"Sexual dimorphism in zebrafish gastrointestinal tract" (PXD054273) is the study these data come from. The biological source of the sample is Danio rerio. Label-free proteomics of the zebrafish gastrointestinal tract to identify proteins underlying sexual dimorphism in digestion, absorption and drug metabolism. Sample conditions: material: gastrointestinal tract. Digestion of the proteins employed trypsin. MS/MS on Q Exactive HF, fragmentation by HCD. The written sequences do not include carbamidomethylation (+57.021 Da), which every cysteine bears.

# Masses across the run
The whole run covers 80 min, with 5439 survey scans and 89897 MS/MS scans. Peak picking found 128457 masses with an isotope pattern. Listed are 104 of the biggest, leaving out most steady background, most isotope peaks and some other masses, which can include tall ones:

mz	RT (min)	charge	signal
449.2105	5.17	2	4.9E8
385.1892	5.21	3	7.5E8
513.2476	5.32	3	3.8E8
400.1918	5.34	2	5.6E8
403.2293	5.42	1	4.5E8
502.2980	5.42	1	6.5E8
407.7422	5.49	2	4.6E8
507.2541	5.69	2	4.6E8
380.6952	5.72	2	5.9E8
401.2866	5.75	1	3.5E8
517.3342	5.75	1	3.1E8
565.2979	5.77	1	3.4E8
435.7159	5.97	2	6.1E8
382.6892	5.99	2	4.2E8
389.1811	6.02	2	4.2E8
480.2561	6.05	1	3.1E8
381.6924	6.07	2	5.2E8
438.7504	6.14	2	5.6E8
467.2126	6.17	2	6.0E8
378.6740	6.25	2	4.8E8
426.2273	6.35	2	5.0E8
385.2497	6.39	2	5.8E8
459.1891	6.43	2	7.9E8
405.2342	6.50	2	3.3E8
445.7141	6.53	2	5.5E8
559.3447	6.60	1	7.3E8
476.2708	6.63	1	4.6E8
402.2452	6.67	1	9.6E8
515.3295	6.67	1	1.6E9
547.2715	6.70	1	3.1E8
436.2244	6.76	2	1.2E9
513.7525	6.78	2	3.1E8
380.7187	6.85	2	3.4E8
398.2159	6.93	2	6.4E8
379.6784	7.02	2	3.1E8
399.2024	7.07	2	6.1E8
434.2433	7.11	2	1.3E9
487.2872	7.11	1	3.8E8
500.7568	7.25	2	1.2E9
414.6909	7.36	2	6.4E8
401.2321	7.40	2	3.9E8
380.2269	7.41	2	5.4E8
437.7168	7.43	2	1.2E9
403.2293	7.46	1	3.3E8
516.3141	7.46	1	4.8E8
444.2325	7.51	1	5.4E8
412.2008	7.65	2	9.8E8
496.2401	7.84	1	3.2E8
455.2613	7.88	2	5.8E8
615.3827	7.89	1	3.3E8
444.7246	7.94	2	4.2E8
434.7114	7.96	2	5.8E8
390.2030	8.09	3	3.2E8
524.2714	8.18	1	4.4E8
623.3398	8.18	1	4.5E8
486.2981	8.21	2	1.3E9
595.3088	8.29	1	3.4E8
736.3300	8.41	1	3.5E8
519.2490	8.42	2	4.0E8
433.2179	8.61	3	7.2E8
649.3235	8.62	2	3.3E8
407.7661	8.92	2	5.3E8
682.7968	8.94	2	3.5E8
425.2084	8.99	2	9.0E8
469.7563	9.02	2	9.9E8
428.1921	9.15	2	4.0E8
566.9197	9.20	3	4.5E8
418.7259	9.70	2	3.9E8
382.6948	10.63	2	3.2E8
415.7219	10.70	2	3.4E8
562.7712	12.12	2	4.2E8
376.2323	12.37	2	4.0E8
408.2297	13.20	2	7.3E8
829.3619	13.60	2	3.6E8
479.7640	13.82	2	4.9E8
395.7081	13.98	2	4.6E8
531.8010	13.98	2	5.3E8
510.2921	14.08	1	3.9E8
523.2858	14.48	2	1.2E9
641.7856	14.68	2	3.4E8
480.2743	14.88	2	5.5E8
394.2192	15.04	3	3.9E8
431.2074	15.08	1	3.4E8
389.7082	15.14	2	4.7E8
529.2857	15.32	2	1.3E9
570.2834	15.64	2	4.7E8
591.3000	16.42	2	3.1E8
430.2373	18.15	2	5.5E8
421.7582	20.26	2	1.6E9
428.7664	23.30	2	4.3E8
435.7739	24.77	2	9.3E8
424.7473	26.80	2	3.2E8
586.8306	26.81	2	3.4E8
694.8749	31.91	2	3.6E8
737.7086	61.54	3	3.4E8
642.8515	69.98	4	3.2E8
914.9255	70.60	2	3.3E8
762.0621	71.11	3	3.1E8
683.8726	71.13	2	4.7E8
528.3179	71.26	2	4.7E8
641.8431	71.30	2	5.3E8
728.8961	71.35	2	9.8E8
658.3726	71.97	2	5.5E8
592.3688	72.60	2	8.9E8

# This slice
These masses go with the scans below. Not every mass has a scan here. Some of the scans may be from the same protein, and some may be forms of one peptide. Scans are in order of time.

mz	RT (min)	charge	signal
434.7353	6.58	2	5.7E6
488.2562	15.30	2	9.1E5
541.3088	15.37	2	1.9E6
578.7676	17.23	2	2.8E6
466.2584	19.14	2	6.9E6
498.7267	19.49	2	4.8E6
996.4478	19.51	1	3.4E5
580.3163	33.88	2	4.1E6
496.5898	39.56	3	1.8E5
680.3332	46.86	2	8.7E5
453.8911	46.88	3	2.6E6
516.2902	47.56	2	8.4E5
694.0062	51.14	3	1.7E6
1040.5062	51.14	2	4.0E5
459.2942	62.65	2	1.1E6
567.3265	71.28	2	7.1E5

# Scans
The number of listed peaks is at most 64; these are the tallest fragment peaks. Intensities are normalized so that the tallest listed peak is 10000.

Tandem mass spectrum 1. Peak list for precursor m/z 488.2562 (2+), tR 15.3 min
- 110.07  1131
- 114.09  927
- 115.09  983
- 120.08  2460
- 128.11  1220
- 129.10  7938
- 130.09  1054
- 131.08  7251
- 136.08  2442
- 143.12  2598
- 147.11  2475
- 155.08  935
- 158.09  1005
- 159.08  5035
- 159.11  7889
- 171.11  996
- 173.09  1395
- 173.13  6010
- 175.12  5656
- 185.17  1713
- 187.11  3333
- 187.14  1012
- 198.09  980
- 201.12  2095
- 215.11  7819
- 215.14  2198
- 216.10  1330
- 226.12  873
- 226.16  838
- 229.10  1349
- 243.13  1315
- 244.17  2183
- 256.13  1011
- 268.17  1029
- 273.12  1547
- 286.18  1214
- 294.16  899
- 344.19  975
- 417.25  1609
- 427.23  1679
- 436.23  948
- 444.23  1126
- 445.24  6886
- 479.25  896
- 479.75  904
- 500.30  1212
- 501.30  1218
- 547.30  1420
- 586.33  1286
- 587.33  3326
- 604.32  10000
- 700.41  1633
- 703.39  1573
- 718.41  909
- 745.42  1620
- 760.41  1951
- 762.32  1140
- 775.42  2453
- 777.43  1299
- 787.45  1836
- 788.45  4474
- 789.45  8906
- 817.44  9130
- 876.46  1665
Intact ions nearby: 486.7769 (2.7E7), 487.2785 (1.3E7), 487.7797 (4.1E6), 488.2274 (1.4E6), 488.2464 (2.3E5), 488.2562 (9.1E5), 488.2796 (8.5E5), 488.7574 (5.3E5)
Likeliest peptide: SAGGVGCIVR (secure)
From: Actin-related protein 2/3 complex subunit 5 (arpc5b, Q7ZWH4)
Annotated peaks:
- 131.08: a2
- 158.09: y1-NH3
- 159.08: b2
- 175.12: y1
- 198.09: b3-H2O
- 216.10: b3
- 273.12: b4
- 436.23: y9-NH3^2+
- 479.25: parent-H2O^2+
- 479.75: parent-NH3^2+
- 547.30: y4
- 604.32: y5
- 703.39: y6
- 817.44: y8

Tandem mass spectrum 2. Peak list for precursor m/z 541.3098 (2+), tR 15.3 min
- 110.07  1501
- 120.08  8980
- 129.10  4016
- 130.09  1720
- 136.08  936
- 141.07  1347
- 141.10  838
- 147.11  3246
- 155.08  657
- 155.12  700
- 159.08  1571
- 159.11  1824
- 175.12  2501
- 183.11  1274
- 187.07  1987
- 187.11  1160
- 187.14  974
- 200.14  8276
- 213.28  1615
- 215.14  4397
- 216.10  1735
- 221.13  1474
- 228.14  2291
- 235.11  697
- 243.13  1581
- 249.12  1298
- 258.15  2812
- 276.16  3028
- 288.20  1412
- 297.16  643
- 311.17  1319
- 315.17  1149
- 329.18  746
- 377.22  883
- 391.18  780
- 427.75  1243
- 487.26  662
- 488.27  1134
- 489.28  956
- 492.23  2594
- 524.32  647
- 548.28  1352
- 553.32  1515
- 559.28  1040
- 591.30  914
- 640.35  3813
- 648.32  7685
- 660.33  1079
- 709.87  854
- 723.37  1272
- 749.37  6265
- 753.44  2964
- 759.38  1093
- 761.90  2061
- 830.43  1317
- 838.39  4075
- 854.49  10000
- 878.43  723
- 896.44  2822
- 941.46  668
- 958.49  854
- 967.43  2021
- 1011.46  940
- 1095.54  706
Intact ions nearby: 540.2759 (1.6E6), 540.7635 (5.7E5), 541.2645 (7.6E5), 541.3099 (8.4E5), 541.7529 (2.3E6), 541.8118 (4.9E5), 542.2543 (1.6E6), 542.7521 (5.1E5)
Likeliest peptide: NITLSHQLR (secure)
From: Phosphoglucomutase-2 (pgm2, Q6NYE3)
Annotated peaks:
- 110.07: H immonium
- 175.12: y1
- 200.14: a2
- 228.14: b2
- 288.20: y2
- 311.17: b3-H2O
- 329.18: b3
- 377.22: y6^2+
- 427.75: y7^2+
- 553.32: y4
- 640.35: y5
- 753.44: y6
- 854.49: y7

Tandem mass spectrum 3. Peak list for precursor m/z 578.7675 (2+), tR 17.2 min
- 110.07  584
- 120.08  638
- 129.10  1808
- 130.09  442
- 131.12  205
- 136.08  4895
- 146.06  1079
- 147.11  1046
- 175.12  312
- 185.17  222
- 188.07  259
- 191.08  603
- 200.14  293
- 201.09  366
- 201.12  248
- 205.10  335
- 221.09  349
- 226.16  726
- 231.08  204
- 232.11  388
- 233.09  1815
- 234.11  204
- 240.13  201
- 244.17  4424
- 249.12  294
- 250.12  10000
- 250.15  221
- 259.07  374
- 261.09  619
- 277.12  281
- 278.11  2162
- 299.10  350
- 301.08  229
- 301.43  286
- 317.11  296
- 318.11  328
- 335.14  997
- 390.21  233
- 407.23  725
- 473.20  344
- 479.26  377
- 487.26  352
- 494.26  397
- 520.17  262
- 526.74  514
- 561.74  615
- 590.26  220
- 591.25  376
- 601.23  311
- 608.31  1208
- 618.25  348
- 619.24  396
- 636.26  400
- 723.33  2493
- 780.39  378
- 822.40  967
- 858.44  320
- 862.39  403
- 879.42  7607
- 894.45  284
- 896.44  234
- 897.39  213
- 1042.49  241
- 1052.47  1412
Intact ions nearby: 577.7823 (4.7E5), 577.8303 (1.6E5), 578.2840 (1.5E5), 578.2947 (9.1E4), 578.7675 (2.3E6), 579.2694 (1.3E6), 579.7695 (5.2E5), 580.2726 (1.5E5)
Likeliest peptide: NYGVDNSYPK (secure)
From: Phosphoglucomutase-2 (pgm2, Q6NYE3)
Annotated peaks:
- 129.10: y1-H2O
- 130.09: y1-NH3
- 136.08: Y immonium
- 147.11: y1
- 221.09: internal YG
- 226.16: y2-H2O
- 244.17: y2
- 250.12: a2
- 261.09: b2-NH3
- 278.11: b2
- 299.10: internal DNS-H2O
- 317.11: internal DNS
- 318.11: b3-NH3
- 335.14: b3
- 407.23: y3
- 494.26: y4
- 608.31: y5
- 723.33: y6
- 822.40: y7
- 862.39: y8-NH3
- 879.42: y8
- 1042.49: y9

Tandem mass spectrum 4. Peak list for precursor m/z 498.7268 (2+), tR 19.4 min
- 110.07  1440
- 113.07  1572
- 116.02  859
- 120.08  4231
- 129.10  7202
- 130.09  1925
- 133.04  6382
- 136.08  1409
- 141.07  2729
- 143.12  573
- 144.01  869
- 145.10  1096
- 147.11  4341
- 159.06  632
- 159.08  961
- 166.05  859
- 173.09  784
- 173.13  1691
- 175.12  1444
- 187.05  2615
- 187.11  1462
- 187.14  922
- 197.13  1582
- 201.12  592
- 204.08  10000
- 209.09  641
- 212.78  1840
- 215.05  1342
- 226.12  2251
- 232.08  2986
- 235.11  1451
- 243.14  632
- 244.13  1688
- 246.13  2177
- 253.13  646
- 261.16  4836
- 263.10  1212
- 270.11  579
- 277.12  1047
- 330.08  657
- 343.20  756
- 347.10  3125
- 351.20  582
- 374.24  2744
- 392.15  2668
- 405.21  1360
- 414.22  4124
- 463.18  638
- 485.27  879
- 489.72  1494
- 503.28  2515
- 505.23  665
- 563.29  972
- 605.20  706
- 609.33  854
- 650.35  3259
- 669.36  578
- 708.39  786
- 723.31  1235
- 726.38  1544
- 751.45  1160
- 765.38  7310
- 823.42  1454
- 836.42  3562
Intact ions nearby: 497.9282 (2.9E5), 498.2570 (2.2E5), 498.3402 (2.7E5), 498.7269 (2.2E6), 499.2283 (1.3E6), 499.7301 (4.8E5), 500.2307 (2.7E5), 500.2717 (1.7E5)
Likeliest peptide: CADFELNK (secure)
From: Transmembrane protein 182 (tmem182a, Q5CZV0)
Annotated peaks:
- 120.08: F immonium
- 129.10: y1-H2O
- 130.09: y1-NH3
- 133.04: a1
- 147.11: y1
- 204.08: a2
- 232.08: b2
- 235.11: internal DF-CO
- 243.14: y2-H2O
- 244.13: y2-NH3
- 261.16: y2
- 263.10: internal DF
- 277.12: internal FE
- 347.10: b3
- 374.24: y3
- 392.15: internal DFE
- 463.18: internal ADFE
- 485.27: y4-H2O
- 489.72: parent-H2O^2+
- 503.28: y4
- 505.23: internal DFEL
- 605.20: b5-H2O
- 650.35: y5
- 765.38: y6
- 836.42: y7

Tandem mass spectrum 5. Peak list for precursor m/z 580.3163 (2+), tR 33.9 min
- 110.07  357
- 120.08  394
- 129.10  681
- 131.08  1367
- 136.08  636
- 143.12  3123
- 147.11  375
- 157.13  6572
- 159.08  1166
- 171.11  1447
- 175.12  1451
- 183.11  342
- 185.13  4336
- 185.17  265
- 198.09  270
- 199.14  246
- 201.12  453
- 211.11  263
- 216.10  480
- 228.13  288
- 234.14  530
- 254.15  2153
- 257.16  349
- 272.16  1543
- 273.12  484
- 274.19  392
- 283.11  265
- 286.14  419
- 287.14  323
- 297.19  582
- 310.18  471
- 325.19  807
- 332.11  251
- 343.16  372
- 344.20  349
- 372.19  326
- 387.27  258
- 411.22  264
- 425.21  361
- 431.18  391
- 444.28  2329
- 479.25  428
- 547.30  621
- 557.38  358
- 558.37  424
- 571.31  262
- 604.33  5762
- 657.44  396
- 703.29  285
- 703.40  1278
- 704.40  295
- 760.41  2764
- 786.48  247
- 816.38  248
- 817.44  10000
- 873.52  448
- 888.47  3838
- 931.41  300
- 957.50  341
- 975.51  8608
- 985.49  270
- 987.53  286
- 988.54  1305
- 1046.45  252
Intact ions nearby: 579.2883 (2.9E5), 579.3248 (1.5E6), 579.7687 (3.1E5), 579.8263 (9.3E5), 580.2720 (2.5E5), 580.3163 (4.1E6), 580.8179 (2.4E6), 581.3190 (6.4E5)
Against scan 1, this peptide measures about 184.12 Da heavier. The peaks in common include scan 1's y1, y4, y5 and y8.
Likeliest peptide: ALSAGGVGCIVR (secure)
From: Actin-related protein 2/3 complex subunit 5 (arpc5b, Q7ZWH4)
Annotated peaks:
- 131.08: internal SA-CO
- 157.13: a2
- 159.08: internal SA
- 175.12: y1
- 183.11: internal LS-H2O
- 185.13: b2
- 198.09: internal SAG-H2O
- 201.12: internal LS
- 216.10: internal SAG
- 254.15: b3-H2O
- 257.16: y2-NH3
- 272.16: b3
- 273.12: internal SAGG
- 274.19: y2
- 325.19: b4-H2O
- 387.27: y3
- 479.25: y10-H2O^2+
- 547.30: y4
- 571.31: parent-H2O^2+
- 604.33: y5
- 760.41: y7
- 817.44: y8
- 888.47: y9
- 957.50: y10-H2O
- 975.51: y10
Probably co-isolated: LNDIYDDYK [z=2] - y1 147.11, b2 228.13, y2 310.18, b3 343.16, y5 703.29, y6 816.38, y7 931.41

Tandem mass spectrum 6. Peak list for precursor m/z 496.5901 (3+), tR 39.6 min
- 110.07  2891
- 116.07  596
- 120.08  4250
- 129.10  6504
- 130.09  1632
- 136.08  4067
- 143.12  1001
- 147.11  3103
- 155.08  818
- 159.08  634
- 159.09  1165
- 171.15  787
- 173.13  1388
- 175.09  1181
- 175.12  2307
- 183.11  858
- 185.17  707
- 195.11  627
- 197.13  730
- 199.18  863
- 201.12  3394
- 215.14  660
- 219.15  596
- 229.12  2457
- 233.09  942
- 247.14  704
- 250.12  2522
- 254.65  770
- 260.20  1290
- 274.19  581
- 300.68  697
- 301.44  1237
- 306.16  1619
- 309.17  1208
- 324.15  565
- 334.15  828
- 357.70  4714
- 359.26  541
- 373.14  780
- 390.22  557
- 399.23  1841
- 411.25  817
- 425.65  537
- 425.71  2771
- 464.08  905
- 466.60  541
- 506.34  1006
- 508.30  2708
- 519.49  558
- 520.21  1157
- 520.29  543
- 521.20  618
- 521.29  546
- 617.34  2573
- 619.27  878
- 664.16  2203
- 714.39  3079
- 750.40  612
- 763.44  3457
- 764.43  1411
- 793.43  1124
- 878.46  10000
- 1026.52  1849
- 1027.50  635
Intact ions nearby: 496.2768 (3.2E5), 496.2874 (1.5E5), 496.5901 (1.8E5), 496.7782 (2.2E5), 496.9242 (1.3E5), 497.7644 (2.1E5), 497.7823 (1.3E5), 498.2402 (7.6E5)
Likeliest peptide: KFWFENQPHVR (probable)
From: Transmembrane protein 182 (tmem182a, Q5CZV0)
Annotated peaks:
- 110.07: H immonium
- 120.08: F immonium
- 159.09: W immonium
- 175.12: y1
- 254.65: y4^2+
- 274.19: y2
- 411.25: y3
- 508.30: y4
- 750.40: y6
- 1026.52: y8

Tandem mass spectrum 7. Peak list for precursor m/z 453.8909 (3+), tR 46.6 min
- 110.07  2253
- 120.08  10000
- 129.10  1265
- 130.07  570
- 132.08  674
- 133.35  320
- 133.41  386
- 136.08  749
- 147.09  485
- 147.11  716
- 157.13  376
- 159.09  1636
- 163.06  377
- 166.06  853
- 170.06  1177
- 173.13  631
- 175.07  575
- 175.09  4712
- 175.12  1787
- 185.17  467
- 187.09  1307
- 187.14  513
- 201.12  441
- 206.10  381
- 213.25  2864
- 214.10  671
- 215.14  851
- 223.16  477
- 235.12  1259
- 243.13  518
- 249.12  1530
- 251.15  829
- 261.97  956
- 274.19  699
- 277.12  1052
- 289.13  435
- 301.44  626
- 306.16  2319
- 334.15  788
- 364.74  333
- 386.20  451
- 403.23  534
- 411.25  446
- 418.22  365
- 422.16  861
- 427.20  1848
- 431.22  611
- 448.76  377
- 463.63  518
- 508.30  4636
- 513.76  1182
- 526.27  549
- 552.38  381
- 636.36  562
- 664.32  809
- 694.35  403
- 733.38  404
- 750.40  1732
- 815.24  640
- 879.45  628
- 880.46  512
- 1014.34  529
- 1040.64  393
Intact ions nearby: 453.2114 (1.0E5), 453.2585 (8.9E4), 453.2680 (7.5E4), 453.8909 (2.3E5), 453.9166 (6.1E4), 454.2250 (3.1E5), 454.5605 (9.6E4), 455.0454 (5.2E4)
Compared with scan 6, the neutral mass is about 128.10 Da lighter. Recurring here: that scan's y1, y2, y3, y4 and y6.
Likeliest peptide: FWFENQPHVR (secure)
From: Transmembrane protein 182 (tmem182a, Q5CZV0)
Annotated peaks:
- 110.07: H immonium
- 120.08: F immonium
- 159.09: W immonium
- 175.12: y1
- 235.12: internal PH
- 249.12: internal FE-CO
- 274.19: y2
- 277.12: internal FE
- 306.16: a2
- 334.15: b2
- 411.25: y3
- 431.22: y7-H2O^2+
- 508.30: y4
- 513.76: y8^2+
- 636.36: y5
- 750.40: y6
- 879.45: y7

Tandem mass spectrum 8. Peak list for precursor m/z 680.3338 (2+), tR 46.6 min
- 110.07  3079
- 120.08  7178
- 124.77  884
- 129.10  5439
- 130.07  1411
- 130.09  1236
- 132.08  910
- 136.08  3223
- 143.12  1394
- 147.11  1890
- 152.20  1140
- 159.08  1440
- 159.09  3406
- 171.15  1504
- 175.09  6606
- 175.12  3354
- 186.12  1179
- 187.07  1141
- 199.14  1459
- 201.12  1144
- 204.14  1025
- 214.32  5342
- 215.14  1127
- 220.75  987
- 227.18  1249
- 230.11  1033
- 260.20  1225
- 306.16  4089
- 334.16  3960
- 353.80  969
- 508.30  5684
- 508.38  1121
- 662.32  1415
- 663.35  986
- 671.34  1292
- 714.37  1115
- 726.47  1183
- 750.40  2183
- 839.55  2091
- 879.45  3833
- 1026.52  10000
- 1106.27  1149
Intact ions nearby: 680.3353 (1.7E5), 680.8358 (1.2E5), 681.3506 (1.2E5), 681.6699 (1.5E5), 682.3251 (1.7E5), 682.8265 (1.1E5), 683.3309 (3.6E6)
The same neutral mass as scan 7, at another charge and at about the same time. Recurring here: scan 7's b2, y1, y4, y6 and y7.
Likeliest peptide: FWFENQPHVR (secure)
From: Transmembrane protein 182 (tmem182a, Q5CZV0)
Annotated peaks:
- 110.07: H immonium
- 120.08: F immonium
- 159.09: W immonium
- 175.12: y1
- 306.16: a2
- 334.16: b2
- 508.30: y4
- 750.40: y6
- 879.45: y7
- 1026.52: y8

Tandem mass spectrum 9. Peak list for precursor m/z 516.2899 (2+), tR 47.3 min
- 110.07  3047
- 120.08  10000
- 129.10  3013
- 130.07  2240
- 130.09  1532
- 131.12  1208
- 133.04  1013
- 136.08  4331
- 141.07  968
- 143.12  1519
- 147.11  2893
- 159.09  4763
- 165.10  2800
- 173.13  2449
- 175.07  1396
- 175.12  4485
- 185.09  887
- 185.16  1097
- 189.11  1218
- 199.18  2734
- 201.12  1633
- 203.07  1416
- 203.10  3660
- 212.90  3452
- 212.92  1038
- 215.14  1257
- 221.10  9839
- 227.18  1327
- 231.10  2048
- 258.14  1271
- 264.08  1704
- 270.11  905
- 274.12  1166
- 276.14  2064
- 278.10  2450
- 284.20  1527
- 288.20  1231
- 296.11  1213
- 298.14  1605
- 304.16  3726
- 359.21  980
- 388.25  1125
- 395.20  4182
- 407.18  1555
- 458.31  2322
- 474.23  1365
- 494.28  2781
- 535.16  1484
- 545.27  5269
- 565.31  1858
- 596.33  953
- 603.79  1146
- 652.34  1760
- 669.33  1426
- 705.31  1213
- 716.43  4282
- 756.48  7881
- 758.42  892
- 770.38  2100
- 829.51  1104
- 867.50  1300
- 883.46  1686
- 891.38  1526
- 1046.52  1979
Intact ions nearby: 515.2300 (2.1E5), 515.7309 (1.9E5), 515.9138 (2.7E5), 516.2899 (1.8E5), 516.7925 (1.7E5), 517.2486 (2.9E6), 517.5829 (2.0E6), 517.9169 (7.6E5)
Likeliest peptide: DSLSQILQK (probable)
From: Vacuolar fusion protein MON1 homolog (mon1bb, E7EY38)
Annotated peaks:
- 129.10: y1-H2O
- 130.09: y1-NH3
- 147.11: y1
- 175.07: a2
- 203.07: b2
- 258.14: y2-NH3
- 298.14: b3-H2O
- 388.25: y3
- 716.43: y6
- 829.51: y7
Probably co-isolated: TELCYLTHIDER [z=3] - y1 175.12, b2 231.10, y2 304.16, y5 669.33, y6 770.38, y7 883.46, y8 1046.52

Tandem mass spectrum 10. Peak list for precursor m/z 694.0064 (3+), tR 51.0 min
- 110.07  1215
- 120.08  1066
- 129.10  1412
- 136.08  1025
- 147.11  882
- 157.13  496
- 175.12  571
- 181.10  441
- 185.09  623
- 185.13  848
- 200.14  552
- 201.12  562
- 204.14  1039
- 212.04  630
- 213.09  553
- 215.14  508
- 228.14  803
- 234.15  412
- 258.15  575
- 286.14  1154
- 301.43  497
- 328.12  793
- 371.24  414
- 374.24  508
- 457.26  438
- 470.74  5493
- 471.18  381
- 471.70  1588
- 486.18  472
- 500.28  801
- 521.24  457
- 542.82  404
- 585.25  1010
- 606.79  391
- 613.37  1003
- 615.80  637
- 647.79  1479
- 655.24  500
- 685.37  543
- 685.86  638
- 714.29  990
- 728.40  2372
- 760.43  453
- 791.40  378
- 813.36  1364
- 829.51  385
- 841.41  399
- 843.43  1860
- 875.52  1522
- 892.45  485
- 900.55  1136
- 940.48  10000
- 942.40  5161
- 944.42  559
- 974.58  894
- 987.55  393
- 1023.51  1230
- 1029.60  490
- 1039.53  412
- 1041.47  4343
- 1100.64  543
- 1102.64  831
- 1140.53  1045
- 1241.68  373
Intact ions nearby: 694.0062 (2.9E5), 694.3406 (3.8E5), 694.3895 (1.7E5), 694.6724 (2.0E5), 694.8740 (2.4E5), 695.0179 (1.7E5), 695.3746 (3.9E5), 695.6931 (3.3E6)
Likeliest peptide: TCSHVEVEVVPDDIERPV (secure)
From: Uncharacterized protein si:ch211-196f2.3 (si:ch211-196f2.3, A0AC58G481)
Annotated peaks:
- 110.07: H immonium
- 185.09: internal PD-CO
- 213.09: internal PD
- 215.14: y2
- 328.12: internal PDD
- 371.24: y3
- 470.74: y8^2+
- 471.70: b8^2+
- 486.18: b4
- 500.28: y4
- 521.24: b9^2+
- 585.25: b5
- 613.37: y5
- 714.29: b6
- 728.40: y6
- 813.36: b7
- 843.43: y7
- 940.48: y8
- 942.40: b8
- 1039.53: y9
- 1041.47: b9
- 1140.53: b10

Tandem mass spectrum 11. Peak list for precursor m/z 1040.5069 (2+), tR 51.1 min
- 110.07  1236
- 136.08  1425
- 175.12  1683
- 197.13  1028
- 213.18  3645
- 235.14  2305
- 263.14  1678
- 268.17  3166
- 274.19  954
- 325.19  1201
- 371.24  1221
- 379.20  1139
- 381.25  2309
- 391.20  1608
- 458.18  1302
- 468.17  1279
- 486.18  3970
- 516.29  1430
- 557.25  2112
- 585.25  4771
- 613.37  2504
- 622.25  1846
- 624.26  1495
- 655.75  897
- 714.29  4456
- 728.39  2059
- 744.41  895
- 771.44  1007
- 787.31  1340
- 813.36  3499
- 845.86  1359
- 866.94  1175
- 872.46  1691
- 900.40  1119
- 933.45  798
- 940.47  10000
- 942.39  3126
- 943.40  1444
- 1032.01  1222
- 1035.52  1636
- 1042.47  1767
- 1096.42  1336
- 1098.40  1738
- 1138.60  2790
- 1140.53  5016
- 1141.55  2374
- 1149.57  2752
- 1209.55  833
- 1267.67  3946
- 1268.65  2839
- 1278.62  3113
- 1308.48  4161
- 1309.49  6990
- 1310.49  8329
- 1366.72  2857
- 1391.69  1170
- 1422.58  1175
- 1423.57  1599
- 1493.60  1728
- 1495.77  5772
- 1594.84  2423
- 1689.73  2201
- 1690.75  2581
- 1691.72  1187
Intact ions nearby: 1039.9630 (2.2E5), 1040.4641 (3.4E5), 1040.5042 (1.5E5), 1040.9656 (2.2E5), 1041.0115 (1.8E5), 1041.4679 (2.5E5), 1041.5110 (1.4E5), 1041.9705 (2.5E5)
The same neutral mass as scan 10, at another charge and at about the same time. The peaks in common include that scan's b6, b7, b8, b10, y3, y5, y6 and y8.
Likeliest peptide: TCSHVEVEVVPDDIERPV (secure)
From: Uncharacterized protein si:ch211-196f2.3 (si:ch211-196f2.3, A0AC58G481)
Annotated peaks:
- 110.07: H immonium
- 197.13: y2-H2O
- 371.24: y3
- 458.18: a4
- 468.17: b4-H2O
- 486.18: b4
- 557.25: a5
- 585.25: b5
- 613.37: y5
- 714.29: b6
- 728.39: y6
- 813.36: b7
- 933.45: b16^2+
- 940.47: y8
- 942.39: b8
- 1032.01: parent-NH3^2+
- 1138.60: y10
- 1140.53: b10
- 1267.67: y11
- 1366.72: y12
- 1495.77: y13
- 1594.84: y14

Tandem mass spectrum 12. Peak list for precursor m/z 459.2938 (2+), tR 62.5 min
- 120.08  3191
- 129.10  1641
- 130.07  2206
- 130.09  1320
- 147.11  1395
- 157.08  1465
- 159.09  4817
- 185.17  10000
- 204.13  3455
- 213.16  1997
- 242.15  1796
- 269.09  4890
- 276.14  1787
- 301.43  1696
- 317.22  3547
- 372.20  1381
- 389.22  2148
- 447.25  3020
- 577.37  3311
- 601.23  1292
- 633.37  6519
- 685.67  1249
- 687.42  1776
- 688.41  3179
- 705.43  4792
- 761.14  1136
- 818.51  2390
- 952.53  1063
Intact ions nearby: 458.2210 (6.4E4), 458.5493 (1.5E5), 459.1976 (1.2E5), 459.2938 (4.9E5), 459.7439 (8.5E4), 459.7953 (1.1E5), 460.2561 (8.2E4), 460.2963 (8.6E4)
Likeliest peptide: VLQFLLGK (secure)
From: Endoplasmic reticulum transmembrane helix translocase (atp13a1, F1R1X4)
Annotated peaks:
- 120.08: F immonium
- 129.10: y1-H2O
- 130.09: y1-NH3
- 147.11: y1
- 185.17: a2
- 204.13: y2
- 213.16: b2
- 242.15: internal LQ
- 317.22: y3
- 389.22: internal LQF
- 577.37: y5
- 688.41: y6-NH3
- 705.43: y6
- 818.51: y7

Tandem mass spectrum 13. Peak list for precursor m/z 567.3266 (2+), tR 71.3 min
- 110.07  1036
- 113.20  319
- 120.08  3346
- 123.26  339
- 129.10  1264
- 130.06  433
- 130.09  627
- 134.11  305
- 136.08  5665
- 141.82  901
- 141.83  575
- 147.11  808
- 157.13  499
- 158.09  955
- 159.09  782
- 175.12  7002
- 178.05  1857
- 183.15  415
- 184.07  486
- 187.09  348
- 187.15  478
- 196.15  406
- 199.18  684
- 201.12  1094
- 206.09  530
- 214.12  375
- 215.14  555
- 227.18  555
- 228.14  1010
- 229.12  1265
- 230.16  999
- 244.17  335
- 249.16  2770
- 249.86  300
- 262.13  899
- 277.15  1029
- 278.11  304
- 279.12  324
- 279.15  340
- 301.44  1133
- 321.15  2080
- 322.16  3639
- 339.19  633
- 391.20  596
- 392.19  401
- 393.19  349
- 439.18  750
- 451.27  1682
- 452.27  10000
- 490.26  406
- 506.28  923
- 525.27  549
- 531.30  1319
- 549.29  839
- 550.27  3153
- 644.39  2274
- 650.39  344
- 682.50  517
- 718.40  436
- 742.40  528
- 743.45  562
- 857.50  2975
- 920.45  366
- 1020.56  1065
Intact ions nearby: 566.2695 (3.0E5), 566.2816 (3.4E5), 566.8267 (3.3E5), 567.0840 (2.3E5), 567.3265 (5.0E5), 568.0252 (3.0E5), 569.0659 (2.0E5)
Likeliest peptide: IYNVIGWIR (secure)
From: Glutamate carboxypeptidase 2 (naalad2, Q7ZUD9)
Annotated peaks:
- 136.08: Y immonium
- 158.09: y1-NH3
- 159.09: W immonium
- 175.12: y1
- 249.16: a2
- 277.15: b2
- 391.20: b3
- 490.26: b4
- 531.30: y4
- 644.39: y5
- 743.45: y6
- 857.50: y7
- 1020.56: y8

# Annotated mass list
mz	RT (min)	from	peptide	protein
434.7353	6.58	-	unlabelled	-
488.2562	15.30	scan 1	SAGGVGCIVR	arpc5b
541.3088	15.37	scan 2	NITLSHQLR	pgm2
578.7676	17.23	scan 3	NYGVDNSYPK	pgm2
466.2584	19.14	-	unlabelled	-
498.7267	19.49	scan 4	CADFELNK	tmem182a
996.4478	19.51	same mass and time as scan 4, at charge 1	CADFELNK	tmem182a
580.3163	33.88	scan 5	ALSAGGVGCIVR	arpc5b
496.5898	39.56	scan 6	KFWFENQPHVR	tmem182a
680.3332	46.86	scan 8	FWFENQPHVR	tmem182a
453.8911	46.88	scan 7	FWFENQPHVR	tmem182a
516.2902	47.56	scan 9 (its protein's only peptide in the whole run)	DSLSQILQK	mon1bb (rests on one peptide)
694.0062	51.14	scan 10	TCSHVEVEVVPDDIERPV	si:ch211-196f2.3
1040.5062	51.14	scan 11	TCSHVEVEVVPDDIERPV	si:ch211-196f2.3
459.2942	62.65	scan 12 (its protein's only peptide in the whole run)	VLQFLLGK	atp13a1 (rests on one peptide)
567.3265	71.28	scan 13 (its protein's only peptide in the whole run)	IYNVIGWIR	naalad2 (rests on one peptide)

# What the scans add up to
- Scans 1 and 5: 2 peptides of Actin-related protein 2/3 complex subunit 5 (arpc5b, Q7ZWH4). These scans cover residues 131-142 of its 150 residues.
- Scans 2 and 3: 2 peptides of Phosphoglucomutase-2 (pgm2, Q6NYE3). These scans cover residues 457-465 and 498-507 of its 611 residues.
- Scans 4, 6, 7 and 8: 3 peptides of Transmembrane protein 182 (tmem182a, Q5CZV0). These scans cover residues 91-101 and 206-213 of its 248 residues.